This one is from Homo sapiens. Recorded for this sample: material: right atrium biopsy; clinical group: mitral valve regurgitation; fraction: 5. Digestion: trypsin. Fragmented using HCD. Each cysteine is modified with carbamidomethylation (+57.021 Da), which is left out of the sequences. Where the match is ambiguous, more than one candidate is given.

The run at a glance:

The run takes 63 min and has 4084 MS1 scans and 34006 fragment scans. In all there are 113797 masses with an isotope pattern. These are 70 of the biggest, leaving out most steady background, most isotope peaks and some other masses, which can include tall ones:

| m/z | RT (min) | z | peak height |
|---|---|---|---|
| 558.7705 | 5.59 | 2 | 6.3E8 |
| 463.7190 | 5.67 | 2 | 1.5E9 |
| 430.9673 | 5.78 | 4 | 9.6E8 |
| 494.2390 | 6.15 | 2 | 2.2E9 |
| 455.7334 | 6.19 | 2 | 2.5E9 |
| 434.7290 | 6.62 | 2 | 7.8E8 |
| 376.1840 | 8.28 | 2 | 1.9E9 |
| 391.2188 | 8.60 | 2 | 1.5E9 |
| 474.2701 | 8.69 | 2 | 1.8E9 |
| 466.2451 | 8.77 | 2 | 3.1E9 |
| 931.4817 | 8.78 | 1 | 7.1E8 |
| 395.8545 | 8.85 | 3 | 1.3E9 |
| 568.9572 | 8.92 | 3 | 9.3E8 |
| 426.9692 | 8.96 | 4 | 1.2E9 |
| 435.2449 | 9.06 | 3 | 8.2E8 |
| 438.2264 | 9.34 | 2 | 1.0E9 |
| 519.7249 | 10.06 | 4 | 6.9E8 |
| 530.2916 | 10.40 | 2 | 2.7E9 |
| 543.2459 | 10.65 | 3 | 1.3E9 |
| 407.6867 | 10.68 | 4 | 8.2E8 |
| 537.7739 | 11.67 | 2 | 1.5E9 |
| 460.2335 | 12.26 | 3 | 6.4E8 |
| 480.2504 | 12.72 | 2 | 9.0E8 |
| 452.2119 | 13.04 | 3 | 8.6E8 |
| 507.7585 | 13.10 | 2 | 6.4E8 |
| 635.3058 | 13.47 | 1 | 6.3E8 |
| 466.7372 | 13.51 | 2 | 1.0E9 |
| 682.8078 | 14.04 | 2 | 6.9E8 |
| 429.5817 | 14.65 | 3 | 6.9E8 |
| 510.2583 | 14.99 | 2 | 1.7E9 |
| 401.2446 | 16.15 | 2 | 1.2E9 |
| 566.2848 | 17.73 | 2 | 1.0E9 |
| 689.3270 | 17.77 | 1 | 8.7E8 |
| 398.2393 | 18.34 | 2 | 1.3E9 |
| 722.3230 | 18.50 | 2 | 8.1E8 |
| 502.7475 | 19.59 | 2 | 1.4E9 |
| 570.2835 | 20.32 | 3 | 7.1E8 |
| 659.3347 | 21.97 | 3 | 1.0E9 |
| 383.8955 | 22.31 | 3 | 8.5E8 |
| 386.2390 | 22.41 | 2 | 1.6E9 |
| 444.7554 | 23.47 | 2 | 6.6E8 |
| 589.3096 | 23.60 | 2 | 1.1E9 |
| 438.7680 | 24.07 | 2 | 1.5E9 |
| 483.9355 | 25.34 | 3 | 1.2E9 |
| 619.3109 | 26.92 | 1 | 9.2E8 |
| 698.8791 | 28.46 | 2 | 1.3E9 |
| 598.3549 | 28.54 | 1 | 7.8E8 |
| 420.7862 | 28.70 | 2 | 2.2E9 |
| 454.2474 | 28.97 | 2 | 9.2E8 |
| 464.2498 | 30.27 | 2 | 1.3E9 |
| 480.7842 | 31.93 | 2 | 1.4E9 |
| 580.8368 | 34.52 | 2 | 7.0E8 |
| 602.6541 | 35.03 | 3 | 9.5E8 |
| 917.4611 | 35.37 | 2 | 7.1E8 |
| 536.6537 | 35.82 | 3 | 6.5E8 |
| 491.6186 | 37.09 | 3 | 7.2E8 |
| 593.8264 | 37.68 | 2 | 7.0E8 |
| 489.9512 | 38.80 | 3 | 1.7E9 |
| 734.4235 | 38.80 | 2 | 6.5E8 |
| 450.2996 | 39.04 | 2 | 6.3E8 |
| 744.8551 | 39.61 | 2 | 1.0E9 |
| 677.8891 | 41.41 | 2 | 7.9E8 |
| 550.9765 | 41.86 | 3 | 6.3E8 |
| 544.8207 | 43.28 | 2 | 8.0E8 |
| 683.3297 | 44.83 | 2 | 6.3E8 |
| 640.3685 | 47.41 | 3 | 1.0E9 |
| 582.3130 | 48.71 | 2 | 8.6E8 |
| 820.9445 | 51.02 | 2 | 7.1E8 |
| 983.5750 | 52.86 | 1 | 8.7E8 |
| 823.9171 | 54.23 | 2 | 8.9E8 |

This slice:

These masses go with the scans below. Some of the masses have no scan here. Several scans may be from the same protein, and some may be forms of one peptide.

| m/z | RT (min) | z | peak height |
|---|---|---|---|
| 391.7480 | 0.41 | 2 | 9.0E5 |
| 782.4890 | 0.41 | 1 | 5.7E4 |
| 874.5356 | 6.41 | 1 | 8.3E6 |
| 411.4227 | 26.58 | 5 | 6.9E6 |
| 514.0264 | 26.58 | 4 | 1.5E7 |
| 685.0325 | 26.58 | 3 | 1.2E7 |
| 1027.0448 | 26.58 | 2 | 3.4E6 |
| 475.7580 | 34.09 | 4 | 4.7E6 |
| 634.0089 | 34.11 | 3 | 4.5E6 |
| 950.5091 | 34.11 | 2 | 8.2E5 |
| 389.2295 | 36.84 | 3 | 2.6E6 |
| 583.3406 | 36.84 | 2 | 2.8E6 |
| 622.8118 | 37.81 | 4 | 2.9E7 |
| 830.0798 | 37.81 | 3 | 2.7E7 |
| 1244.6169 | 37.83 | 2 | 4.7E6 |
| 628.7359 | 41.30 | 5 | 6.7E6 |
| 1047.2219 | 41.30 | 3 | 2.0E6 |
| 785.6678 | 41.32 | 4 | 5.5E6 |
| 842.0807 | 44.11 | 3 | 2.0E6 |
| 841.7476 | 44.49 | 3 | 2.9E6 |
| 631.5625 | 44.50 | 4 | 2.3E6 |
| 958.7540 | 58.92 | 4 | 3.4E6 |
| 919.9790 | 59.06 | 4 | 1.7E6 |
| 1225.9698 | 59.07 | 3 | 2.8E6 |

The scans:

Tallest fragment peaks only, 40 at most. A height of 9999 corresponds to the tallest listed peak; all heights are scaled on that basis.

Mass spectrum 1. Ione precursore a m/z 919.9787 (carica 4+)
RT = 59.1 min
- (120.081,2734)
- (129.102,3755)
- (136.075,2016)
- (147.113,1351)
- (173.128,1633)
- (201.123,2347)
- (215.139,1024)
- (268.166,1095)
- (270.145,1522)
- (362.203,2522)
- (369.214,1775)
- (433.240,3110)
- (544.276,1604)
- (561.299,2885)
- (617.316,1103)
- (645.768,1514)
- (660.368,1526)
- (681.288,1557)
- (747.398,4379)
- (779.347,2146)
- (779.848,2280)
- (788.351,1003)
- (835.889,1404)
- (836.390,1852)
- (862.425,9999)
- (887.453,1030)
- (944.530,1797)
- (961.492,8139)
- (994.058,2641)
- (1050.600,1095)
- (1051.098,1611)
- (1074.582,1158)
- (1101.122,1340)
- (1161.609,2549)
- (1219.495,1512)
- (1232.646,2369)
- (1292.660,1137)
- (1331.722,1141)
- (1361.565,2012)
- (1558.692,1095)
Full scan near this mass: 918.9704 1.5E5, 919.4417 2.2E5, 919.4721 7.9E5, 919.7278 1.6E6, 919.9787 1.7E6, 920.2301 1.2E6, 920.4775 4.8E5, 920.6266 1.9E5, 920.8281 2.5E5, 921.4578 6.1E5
Best candidate: LSSVTEDEDQDAALTIVTVLDKVASIVDSVQASQK via the M+2 peak, 99%
Fragment matches:
mz,ion
129.10,y(1)-H2O
147.11,y(1)
173.13,a(2)
201.12,b(2)
215.14,LT internal
270.15,b(3)-H2O
362.20,y(3)
369.21,b(4)-H2O
433.24,y(4)
544.28,y(5)-NH3
561.30,y(5)
617.32,b(6)
660.37,y(6)
747.40,y(7)
862.43,y(8)
944.53,y(18)^2
961.49,y(9)
994.06,y(19)^2
1050.60,y(20)^2
1051.10,y(20)^2 iso1
1074.58,y(10)
1101.12,y(21)^2
1161.61,y(11)
1219.50,b(11)
1232.65,y(12)
1331.72,y(13)
1361.57,b(13)

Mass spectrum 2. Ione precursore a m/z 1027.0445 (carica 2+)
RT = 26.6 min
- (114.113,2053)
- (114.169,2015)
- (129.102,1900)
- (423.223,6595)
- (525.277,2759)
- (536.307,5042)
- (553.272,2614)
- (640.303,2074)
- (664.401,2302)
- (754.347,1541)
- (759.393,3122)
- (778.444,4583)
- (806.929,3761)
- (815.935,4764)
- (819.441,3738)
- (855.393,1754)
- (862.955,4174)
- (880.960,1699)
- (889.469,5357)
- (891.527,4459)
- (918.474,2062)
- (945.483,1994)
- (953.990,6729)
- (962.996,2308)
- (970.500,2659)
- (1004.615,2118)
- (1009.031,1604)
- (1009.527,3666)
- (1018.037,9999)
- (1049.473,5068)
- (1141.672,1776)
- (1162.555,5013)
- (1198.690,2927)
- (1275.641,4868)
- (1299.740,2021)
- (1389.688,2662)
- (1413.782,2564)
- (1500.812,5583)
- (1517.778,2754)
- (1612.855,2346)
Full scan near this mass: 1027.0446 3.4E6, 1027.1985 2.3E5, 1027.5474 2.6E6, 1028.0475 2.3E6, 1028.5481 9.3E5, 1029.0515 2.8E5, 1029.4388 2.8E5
Best candidate: LSQSHSNTGHIINKLFEK, 99%
Fragment matches:
mz,ion
129.10,y(1)-H2O
423.22,y(3)
525.28,a(5)
536.31,y(4)
553.27,b(5)
640.30,b(6)
664.40,y(5)
754.35,b(7)
759.39,b(14)^2
778.44,y(6)
806.93,b(15)-H2O^2
815.94,b(15)^2
819.44,y(14)^2
855.39,b(8)
862.96,y(15)^2
880.96,b(16)-NH3^2
889.47,b(16)^2
891.53,y(7)
918.47,y(16)-NH3^2
945.48,b(17)-NH3^2
953.99,b(17)^2
970.50,y(17)^2
1004.62,y(8)
1018.04,precursor-H2O^2
1049.47,b(10)
1141.67,y(9)
1162.56,b(11)
1198.69,y(10)
1275.64,b(12)
1299.74,y(11)
1389.69,b(13)
1413.78,y(12)
1500.81,y(13)
1517.78,b(14)
1612.86,b(15)-H2O

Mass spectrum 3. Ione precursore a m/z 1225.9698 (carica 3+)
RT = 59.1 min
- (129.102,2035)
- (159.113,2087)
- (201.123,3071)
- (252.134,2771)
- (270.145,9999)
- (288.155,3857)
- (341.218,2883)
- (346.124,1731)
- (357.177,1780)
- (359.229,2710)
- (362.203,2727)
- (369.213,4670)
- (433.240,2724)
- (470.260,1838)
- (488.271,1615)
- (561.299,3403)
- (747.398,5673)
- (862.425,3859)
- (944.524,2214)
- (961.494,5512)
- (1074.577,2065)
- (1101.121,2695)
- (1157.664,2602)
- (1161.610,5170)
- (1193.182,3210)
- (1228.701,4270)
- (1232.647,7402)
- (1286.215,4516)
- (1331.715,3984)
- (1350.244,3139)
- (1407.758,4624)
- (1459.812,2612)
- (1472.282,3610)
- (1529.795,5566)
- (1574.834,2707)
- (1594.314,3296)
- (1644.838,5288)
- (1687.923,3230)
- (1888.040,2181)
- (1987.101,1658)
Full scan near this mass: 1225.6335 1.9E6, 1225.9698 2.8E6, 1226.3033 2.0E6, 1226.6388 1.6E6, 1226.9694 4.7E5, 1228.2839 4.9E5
Best candidate: LSSVTEDEDQDAALTIVTVLDKVASIVDSVQASQK via the M+1 peak, 99%
Fragment matches:
mz,ion
129.10,y(1)-H2O
201.12,b(2)
270.15,b(3)-H2O
288.16,b(3)
346.12,TED internal
362.20,y(3)
369.21,b(4)-H2O
433.24,y(4)
470.26,b(5)-H2O
488.27,b(5)
561.30,y(5)
747.40,y(7)
862.43,y(8)
944.52,y(18)^2
961.49,y(9)
1074.58,y(10)
1101.12,y(21)^2
1157.66,y(22)^2
1161.61,y(11)
1193.18,y(23)^2
1228.70,y(24)^2
1232.65,y(12)
1286.22,y(25)^2
1331.72,y(13)
1350.24,y(26)^2
1407.76,y(27)^2
1459.81,y(14)
1472.28,y(28)^2
1529.80,y(29)^2
1574.83,y(15)
1594.31,y(30)^2
1644.84,y(31)^2
1687.92,y(16)
1888.04,y(18)
1987.10,y(19)

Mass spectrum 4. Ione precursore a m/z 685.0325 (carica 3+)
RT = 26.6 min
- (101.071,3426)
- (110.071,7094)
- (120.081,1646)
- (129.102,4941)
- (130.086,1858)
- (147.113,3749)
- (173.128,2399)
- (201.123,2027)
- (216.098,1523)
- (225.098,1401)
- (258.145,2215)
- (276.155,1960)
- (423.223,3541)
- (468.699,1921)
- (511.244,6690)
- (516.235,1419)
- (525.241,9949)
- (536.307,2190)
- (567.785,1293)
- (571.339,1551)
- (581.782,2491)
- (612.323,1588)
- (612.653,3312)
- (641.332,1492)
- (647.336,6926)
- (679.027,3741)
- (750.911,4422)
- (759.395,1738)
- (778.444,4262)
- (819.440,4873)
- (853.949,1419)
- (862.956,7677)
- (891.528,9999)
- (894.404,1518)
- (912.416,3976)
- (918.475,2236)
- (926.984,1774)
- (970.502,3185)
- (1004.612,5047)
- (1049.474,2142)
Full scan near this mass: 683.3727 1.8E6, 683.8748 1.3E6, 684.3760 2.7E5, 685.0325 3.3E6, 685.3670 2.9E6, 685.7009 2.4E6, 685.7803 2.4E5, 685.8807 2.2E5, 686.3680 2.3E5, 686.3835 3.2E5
Same neutral mass as scan 2, at another charge and at about the same time. Shared peaks include that scan's y(3), y(4), y(6), y(7), y(8), y(14)^2, y(15)^2 and y(17)^2.
Best candidate: LSQSHSNTGHIINKLFEK, 99%
Fragment matches:
mz,ion
101.07,immonium Q
110.07,immonium H
120.08,immonium F
129.10,y(1)-H2O
130.09,y(1)-NH3
147.11,y(1)
173.13,a(2)
201.12,b(2)
216.10,SQ internal
225.10,SH internal
258.15,y(2)-H2O
276.16,y(2)
423.22,y(3)
516.24,b(10)-H2O^2
525.24,b(10)^2
536.31,y(4)
571.34,y(9)^2
581.78,b(11)^2
647.34,y(17)^3
679.03,precursor-H2O^3
750.91,y(13)^2
759.40,b(14)^2
778.44,y(6)
819.44,y(14)^2
853.95,y(15)-H2O^2
862.96,y(15)^2
891.53,y(7)
894.40,b(9)-H2O
912.42,b(9)
918.48,y(16)-NH3^2
926.98,y(16)^2
970.50,y(17)^2
1004.61,y(8)
1049.47,b(10)

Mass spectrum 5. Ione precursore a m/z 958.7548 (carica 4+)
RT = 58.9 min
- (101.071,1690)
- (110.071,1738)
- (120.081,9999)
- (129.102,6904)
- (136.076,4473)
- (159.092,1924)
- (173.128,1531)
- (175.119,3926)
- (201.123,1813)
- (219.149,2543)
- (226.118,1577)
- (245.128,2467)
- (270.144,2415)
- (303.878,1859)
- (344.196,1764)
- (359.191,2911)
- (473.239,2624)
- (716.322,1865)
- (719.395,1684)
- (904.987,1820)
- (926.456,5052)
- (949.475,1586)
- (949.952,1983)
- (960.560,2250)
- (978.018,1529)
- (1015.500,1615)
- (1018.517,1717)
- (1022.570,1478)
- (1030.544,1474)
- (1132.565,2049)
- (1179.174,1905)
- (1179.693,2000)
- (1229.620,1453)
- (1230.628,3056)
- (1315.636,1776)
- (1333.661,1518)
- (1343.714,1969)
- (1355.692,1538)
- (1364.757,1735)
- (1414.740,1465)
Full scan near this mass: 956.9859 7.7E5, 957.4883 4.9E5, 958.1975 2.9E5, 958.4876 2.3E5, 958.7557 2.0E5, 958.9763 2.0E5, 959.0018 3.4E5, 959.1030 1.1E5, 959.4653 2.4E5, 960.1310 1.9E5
Best candidate: LSSVTEDEDQDAALTIVTVLDKVASIVDSVQASQKR via the M+1 peak, 60%
Fragment matches:
mz,ion
101.07,immonium Q
173.13,a(2)
175.12,y(1)
201.12,b(2)
270.14,b(3)-H2O
1018.52,y(9)
1022.57,y(19)^2
1179.17,y(22)^2

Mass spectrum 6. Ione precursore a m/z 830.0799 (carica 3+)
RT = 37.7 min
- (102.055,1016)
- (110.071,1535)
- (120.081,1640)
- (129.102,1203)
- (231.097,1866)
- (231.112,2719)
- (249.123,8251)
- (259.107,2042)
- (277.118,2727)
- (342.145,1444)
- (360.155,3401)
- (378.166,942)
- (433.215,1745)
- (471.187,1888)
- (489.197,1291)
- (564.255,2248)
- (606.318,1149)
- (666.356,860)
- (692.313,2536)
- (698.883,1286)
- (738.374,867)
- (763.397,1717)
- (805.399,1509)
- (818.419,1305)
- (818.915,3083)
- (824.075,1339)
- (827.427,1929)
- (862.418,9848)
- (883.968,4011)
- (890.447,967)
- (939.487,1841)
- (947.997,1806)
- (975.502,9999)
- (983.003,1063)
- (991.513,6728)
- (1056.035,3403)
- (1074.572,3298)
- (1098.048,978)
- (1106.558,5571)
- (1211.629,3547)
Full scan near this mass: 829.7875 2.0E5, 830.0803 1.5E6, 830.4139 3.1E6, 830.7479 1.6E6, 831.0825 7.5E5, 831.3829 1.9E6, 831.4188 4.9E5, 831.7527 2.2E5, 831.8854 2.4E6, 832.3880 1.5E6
Best candidate: EFTESQLQEGKHVIGLQMGSNR, 99%
Fragment matches:
mz,ion
102.06,a(1)
110.07,immonium H
120.08,immonium F
231.10,TE internal
249.12,a(2)
259.11,b(2)-H2O
277.12,b(2)
360.16,b(3)-H2O
378.17,b(3)
433.22,y(4)
489.20,b(4)-H2O
564.26,y(5)
606.32,y(11)^2
692.31,y(6)
698.88,y(13)^2
763.40,y(14)^2
805.40,y(7)
818.42,y(15)-H2O^2
818.92,y(15)-NH3^2
824.08,precursor-H2O^3
827.43,y(15)^2
862.42,y(8)
883.97,y(16)^2
890.45,b(16)-NH3^2
939.49,y(17)-NH3^2
948.00,y(17)^2
975.50,y(9)
983.00,y(18)-NH3^2
991.51,y(18)^2
1056.04,y(19)^2
1074.57,y(10)
1098.05,y(20)-NH3^2
1106.56,y(20)^2
1211.63,y(11)

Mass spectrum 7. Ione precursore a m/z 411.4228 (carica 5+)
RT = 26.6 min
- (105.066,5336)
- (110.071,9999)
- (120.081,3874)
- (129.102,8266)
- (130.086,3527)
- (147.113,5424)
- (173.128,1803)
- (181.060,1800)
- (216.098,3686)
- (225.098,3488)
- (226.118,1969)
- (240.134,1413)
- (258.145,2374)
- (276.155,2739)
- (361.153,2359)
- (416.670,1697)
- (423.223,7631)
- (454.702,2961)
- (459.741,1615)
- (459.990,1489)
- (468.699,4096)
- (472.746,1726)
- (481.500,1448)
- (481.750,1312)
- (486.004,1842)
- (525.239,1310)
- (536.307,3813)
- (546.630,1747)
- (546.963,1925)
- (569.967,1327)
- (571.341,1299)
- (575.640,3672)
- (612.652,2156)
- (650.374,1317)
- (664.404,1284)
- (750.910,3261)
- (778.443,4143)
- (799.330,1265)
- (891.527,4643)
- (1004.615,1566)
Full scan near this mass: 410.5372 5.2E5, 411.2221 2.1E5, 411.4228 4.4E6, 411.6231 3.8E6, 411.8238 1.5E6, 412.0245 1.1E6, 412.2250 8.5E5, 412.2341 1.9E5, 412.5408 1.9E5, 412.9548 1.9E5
Same neutral mass as scan 4, at another charge and at about the same time. Shared peaks include that scan's y(2), y(3), y(4), y(6), y(7), y(8), y(9)^2 and y(13)^2.
Best candidate: LSQSHSNTGHIINKLFEK, 99%
Fragment matches:
mz,ion
110.07,immonium H
120.08,immonium F
129.10,y(1)-H2O
130.09,y(1)-NH3
147.11,y(1)
173.13,a(2)
216.10,SQ internal
225.10,SH internal
258.15,y(2)-H2O
276.16,y(2)
423.22,y(3)
525.24,b(10)^2
536.31,y(4)
546.63,y(14)^3
546.96,y(14)^3 iso1
571.34,y(9)^2
575.64,y(15)^3
650.37,y(11)^2
664.40,y(5)
750.91,y(13)^2
778.44,y(6)
891.53,y(7)
1004.62,y(8)

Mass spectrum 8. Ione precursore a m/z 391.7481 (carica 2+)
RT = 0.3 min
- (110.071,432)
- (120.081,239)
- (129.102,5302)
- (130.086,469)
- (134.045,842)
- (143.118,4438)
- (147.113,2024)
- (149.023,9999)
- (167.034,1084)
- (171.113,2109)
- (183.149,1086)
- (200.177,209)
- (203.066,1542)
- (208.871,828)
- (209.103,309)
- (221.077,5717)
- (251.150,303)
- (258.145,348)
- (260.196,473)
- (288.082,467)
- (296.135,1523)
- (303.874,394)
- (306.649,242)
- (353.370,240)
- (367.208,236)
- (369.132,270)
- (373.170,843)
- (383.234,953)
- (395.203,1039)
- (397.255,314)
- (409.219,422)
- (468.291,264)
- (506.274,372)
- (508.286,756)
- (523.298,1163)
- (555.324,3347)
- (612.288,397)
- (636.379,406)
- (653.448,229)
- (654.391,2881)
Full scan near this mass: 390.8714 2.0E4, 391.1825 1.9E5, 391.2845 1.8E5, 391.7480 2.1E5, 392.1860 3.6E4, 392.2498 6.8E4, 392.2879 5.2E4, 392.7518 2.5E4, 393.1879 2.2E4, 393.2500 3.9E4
Best candidate: KVSAHIK, 99%
Fragment matches:
mz,ion
110.07,immonium H
129.10,y(1)-H2O
130.09,y(1)-NH3
147.11,y(1)
200.18,a(2)
258.15,VSA internal
260.20,y(2)
296.14,SAH internal
383.23,precursor-NH3^2
395.20,VSAH internal
397.26,y(3)
409.22,SAHI internal
468.29,y(4)
506.27,b(5)-NH3
523.30,b(5)
555.32,y(5)
636.38,b(6)
654.39,y(6)

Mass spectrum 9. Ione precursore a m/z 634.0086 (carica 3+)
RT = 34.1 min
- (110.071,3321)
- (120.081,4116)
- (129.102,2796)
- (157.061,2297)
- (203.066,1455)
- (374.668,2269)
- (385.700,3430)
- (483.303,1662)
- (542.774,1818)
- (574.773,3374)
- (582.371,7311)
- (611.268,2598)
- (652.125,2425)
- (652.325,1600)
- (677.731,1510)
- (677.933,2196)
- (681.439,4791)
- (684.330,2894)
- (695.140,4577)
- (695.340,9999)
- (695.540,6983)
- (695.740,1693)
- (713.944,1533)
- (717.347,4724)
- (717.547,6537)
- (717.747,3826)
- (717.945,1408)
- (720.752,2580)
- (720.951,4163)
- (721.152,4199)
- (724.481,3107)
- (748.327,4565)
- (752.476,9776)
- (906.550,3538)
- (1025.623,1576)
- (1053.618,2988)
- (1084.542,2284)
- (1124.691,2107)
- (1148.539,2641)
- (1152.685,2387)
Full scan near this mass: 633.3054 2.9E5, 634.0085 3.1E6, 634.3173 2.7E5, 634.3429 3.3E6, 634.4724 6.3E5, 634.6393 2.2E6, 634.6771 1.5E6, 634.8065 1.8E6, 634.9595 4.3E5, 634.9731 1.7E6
Best candidate: IRVNVVAPGFVHTDM(+15.99)TK, 99%
Fragment matches:
mz,ion
110.07,immonium H
120.08,immonium F
129.10,y(1)-H2O
374.67,y(6)^2
483.30,b(4)
542.77,y(10)-CH4SO^2
574.77,y(10)^2
582.37,b(5)
611.27,y(5)
681.44,b(6)
684.33,y(6)-CH4SO
724.48,a(7)
748.33,y(6)
752.48,b(7)
906.55,b(9)
1025.62,a(10)
1053.62,b(10)
1084.54,y(10)-CH4SO
1124.69,a(11)
1148.54,y(10)
1152.69,b(11)

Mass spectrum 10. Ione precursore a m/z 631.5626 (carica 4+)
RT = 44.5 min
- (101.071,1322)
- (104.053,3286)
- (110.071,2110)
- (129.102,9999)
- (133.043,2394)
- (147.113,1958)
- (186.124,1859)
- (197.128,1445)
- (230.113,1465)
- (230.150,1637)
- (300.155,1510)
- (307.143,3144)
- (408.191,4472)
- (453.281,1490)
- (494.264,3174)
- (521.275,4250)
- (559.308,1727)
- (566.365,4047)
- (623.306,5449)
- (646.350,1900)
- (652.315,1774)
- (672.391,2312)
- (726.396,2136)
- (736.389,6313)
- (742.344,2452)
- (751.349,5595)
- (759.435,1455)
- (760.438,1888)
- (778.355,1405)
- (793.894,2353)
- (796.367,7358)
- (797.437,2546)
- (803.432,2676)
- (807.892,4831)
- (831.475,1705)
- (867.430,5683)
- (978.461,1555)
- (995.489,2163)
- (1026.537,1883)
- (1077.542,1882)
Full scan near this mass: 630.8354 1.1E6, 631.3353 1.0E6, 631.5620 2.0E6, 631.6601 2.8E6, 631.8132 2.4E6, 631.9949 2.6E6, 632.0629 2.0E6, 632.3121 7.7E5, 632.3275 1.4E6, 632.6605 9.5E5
Best candidate: TKTEDM(+15.99)VSQLHTNLLGSMLTCK, 90%
Fragment matches:
mz,ion
101.07,immonium Q
104.05,immonium M
110.07,immonium H
129.10,y(1)-H2O
133.04,immonium C(cam)
147.11,y(1)
230.15,b(2)
307.14,y(2)
408.19,y(3)
521.28,y(4)
652.32,y(5)
742.34,b(13)-H2O^2
751.35,b(13)^2
778.36,y(7)-H2O
796.37,y(7)
807.89,b(14)^2
Probably mixed in: AGKPVICATQMLESM(+15.99)IK [z=3] - b(5) 453.28, y(4) 494.26, b(6) 566.37, y(5) 623.31, b(7) 726.40, y(6) 736.39, b(8) 797.44, y(7) 867.43, y(8) 995.49, b(10) 1026.54

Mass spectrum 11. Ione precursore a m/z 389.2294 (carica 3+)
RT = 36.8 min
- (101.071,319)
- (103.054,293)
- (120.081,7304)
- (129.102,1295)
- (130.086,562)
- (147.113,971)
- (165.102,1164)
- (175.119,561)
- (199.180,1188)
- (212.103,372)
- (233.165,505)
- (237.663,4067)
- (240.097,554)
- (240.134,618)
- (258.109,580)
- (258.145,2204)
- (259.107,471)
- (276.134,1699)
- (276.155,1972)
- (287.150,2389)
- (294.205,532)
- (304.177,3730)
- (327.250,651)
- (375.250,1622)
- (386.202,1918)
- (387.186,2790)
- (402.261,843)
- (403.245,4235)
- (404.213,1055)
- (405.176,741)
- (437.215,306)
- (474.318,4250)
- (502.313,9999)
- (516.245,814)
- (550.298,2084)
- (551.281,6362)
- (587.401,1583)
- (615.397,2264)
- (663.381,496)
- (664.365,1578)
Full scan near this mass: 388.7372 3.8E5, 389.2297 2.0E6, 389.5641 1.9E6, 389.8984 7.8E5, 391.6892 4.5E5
Best candidate: FRVVIFQEK, 99%
Fragment matches:
mz,ion
101.07,immonium Q
120.08,immonium F
129.10,y(1)-H2O
130.09,y(1)-NH3
147.11,y(1)
240.10,QE-H2O internal
258.11,QE internal
258.15,y(2)-H2O
276.13,FQ internal
276.16,y(2)
287.15,b(2)-NH3
304.18,b(2)
375.25,a(3)
386.20,y(3)-H2O
387.19,y(3)-NH3
403.25,b(3)
404.21,y(3)
405.18,FQE internal
474.32,a(4)
502.31,b(4)
551.28,y(4)
587.40,a(5)
615.40,b(5)
664.37,y(5)

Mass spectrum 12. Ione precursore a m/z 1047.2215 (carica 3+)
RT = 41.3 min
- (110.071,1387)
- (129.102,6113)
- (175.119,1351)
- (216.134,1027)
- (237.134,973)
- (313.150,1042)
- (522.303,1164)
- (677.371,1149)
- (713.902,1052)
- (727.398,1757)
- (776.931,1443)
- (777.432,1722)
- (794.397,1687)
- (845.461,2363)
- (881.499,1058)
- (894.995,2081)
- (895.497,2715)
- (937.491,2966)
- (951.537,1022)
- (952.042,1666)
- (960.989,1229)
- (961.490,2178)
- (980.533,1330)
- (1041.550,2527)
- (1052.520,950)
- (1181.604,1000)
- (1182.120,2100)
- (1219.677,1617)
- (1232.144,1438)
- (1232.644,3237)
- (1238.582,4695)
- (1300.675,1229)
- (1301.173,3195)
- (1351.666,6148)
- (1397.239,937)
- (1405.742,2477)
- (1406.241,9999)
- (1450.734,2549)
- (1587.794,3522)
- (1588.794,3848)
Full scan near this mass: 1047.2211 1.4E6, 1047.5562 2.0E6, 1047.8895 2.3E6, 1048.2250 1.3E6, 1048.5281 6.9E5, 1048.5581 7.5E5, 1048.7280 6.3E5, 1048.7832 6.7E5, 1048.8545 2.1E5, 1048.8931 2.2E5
Best candidate: NSKPIHTTILNPHVHVIGEDAACIAYIR, 99%
Fragment matches:
mz,ion
110.07,immonium H
175.12,y(1)
216.13,SK internal
237.13,HV internal
313.15,b(3)-NH3
522.30,y(4)
677.37,b(6)
727.40,b(13)^2
776.93,b(14)^2
777.43,b(14)^2 iso1
794.40,y(14)^2
845.46,b(15)^2
895.00,b(16)^2
895.50,b(16)^2 iso1
937.49,y(8)
951.54,b(17)^2
952.04,b(17)^2 iso1
960.99,y(17)^2
961.49,y(17)^2 iso1
1041.55,precursor-NH3^3
1052.52,y(9)
1219.68,b(11)
1232.14,y(22)^2
1232.64,y(22)^2 iso1
1238.58,y(11)
1300.68,y(23)^2
1301.17,b(24)-NH3^2
1351.67,y(12)
1397.24,y(25)-NH3^2
1405.74,y(25)^2
1450.73,y(13)
1587.79,y(14)
1588.79,y(14) iso1

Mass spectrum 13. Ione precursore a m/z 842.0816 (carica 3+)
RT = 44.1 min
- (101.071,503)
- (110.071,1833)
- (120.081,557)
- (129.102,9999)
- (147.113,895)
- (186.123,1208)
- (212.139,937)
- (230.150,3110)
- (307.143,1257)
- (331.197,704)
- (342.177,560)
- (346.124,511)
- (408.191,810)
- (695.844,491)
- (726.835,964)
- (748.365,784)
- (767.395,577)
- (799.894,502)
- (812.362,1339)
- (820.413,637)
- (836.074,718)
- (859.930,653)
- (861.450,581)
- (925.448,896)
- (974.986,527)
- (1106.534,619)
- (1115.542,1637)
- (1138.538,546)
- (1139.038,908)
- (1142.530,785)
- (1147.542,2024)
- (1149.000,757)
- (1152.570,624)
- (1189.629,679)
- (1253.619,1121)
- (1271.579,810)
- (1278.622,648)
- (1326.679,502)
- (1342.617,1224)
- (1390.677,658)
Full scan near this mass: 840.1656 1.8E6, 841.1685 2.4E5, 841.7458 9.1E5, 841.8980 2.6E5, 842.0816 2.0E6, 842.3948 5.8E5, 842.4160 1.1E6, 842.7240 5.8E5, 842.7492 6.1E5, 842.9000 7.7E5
Best candidate: TKTEDMVSQLHTNLLGSM(+15.99)LTCK via the M+1 peak, 99%
Fragment matches:
mz,ion
101.07,immonium Q
110.07,immonium H
129.10,y(1)-H2O
147.11,y(1)
212.14,b(2)-H2O
230.15,b(2)
307.14,y(2)
331.20,b(3)
346.12,TED internal
408.19,y(3)
695.84,y(12)^2
748.37,y(7)-CH4SO
799.89,b(14)^2
812.36,y(7)
820.41,precursor-CH4SO^3
836.07,precursor-NH3^3
859.93,y(15)^2
861.45,y(8)-CH4SO
925.45,y(8)
974.99,y(17)^2
1115.54,b(10)-H2O
1138.54,y(20)-H2O^2
1139.04,y(20)-NH3^2
1147.54,y(20)^2
1152.57,y(10)
1189.63,y(11)-CH4SO
1253.62,y(11)
1326.68,y(12)-CH4SO
1390.68,y(12)

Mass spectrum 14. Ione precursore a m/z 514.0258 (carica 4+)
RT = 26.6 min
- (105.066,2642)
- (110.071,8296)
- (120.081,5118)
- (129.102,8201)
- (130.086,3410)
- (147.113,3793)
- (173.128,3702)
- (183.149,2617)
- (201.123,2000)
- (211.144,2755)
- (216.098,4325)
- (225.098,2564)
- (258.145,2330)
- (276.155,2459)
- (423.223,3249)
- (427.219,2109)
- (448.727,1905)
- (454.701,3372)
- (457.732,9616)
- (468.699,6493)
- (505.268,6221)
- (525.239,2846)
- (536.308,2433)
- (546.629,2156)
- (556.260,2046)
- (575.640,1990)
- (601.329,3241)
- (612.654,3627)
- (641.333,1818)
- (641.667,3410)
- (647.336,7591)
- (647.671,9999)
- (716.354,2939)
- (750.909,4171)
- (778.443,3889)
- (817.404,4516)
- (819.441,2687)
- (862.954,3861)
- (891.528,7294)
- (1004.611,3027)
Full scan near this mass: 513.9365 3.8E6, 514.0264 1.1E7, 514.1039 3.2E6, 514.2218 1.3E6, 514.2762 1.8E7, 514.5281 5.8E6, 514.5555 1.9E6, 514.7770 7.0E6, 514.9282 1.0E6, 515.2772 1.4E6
Same neutral mass as scan 2, at another charge and at about the same time. Shared peaks include scan 2's y(3), y(4), y(6), y(7), y(8), y(14)^2 and y(15)^2.
Best candidate: LSQSHSNTGHIINKLFEK, 99%
Fragment matches:
mz,ion
110.07,immonium H
120.08,immonium F
129.10,y(1)-H2O
130.09,y(1)-NH3
147.11,y(1)
173.13,a(2)
201.12,b(2)
216.10,SQ internal
225.10,SH internal
258.15,y(2)-H2O
276.16,y(2)
423.22,y(3)
525.24,b(10)^2
536.31,y(4)
546.63,y(14)^3
575.64,y(15)^3
647.34,y(17)^3
647.67,y(17)^3 iso1
750.91,y(13)^2
778.44,y(6)
819.44,y(14)^2
862.95,y(15)^2
891.53,y(7)
1004.61,y(8)

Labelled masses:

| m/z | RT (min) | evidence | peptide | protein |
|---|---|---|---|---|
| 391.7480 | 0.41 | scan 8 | KVSAHIK | CAVIN4 |
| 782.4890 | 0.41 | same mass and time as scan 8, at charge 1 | KVSAHIK | CAVIN4 |
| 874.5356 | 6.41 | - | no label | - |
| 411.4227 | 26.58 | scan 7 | LSQSHSNTGHIINKLFEK | CAVIN4 |
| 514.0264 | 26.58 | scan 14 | LSQSHSNTGHIINKLFEK | CAVIN4 |
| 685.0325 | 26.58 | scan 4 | LSQSHSNTGHIINKLFEK | CAVIN4 |
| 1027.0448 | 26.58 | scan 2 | LSQSHSNTGHIINKLFEK | CAVIN4 |
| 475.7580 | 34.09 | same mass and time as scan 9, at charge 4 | IRVNVVAPGFVHTDM(+15.99)TK | CBR4 |
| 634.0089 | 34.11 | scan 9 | IRVNVVAPGFVHTDM(+15.99)TK | CBR4 |
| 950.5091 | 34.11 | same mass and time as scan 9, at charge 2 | IRVNVVAPGFVHTDM(+15.99)TK | CBR4 |
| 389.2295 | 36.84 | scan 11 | FRVVIFQEK | CAVIN4 |
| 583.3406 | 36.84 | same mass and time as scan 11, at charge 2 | FRVVIFQEK | CAVIN4 |
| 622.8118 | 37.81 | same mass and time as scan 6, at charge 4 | EFTESQLQEGKHVIGLQMGSNR | TAGLN |
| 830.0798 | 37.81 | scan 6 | EFTESQLQEGKHVIGLQMGSNR | TAGLN |
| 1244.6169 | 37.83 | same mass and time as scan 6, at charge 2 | EFTESQLQEGKHVIGLQMGSNR | TAGLN |
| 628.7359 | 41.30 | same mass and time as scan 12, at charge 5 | NSKPIHTTILNPHVHVIGEDAACIAYIR | CAMK2B (or a close relative) |
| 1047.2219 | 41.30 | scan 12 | NSKPIHTTILNPHVHVIGEDAACIAYIR | CAMK2B (or a close relative) |
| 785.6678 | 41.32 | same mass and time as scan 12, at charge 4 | NSKPIHTTILNPHVHVIGEDAACIAYIR | CAMK2B (or a close relative) |
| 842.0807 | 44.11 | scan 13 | TKTEDMVSQLHTNLLGSM(+15.99)LTCK via the M+1 peak | CBR4 |
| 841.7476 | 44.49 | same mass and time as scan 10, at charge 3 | TKTEDM(+15.99)VSQLHTNLLGSMLTCK | CBR4 |
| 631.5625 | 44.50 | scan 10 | TKTEDM(+15.99)VSQLHTNLLGSMLTCK | CBR4 |
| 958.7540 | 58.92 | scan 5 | LSSVTEDEDQDAALTIVTVLDKVASIVDSVQASQKR via the M+1 peak (uncertain) | CAVIN4, if the peptide is right |
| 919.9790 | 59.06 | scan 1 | LSSVTEDEDQDAALTIVTVLDKVASIVDSVQASQK via the M+2 peak | CAVIN4 |
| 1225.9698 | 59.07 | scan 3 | LSSVTEDEDQDAALTIVTVLDKVASIVDSVQASQK via the M+1 peak | CAVIN4 |

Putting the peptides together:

- Scans 1, 2, 3, 4, 7, 8, 11 and 14: 4 peptides of Caveolae-associated protein 4 (CAVIN4, Q5BKX8). These scans cover residues 18-52, 75-92, 95-101 and 130-138 of its 364 residues. Scan 5 may belong here too.
- Scans 9, 10 and 13: 2 peptides of 3-oxoacyl-[acyl-carrier-protein] reductase (CBR4, Q8N4T8). These scans cover residues 95-116 and 171-187 of its 237 residues.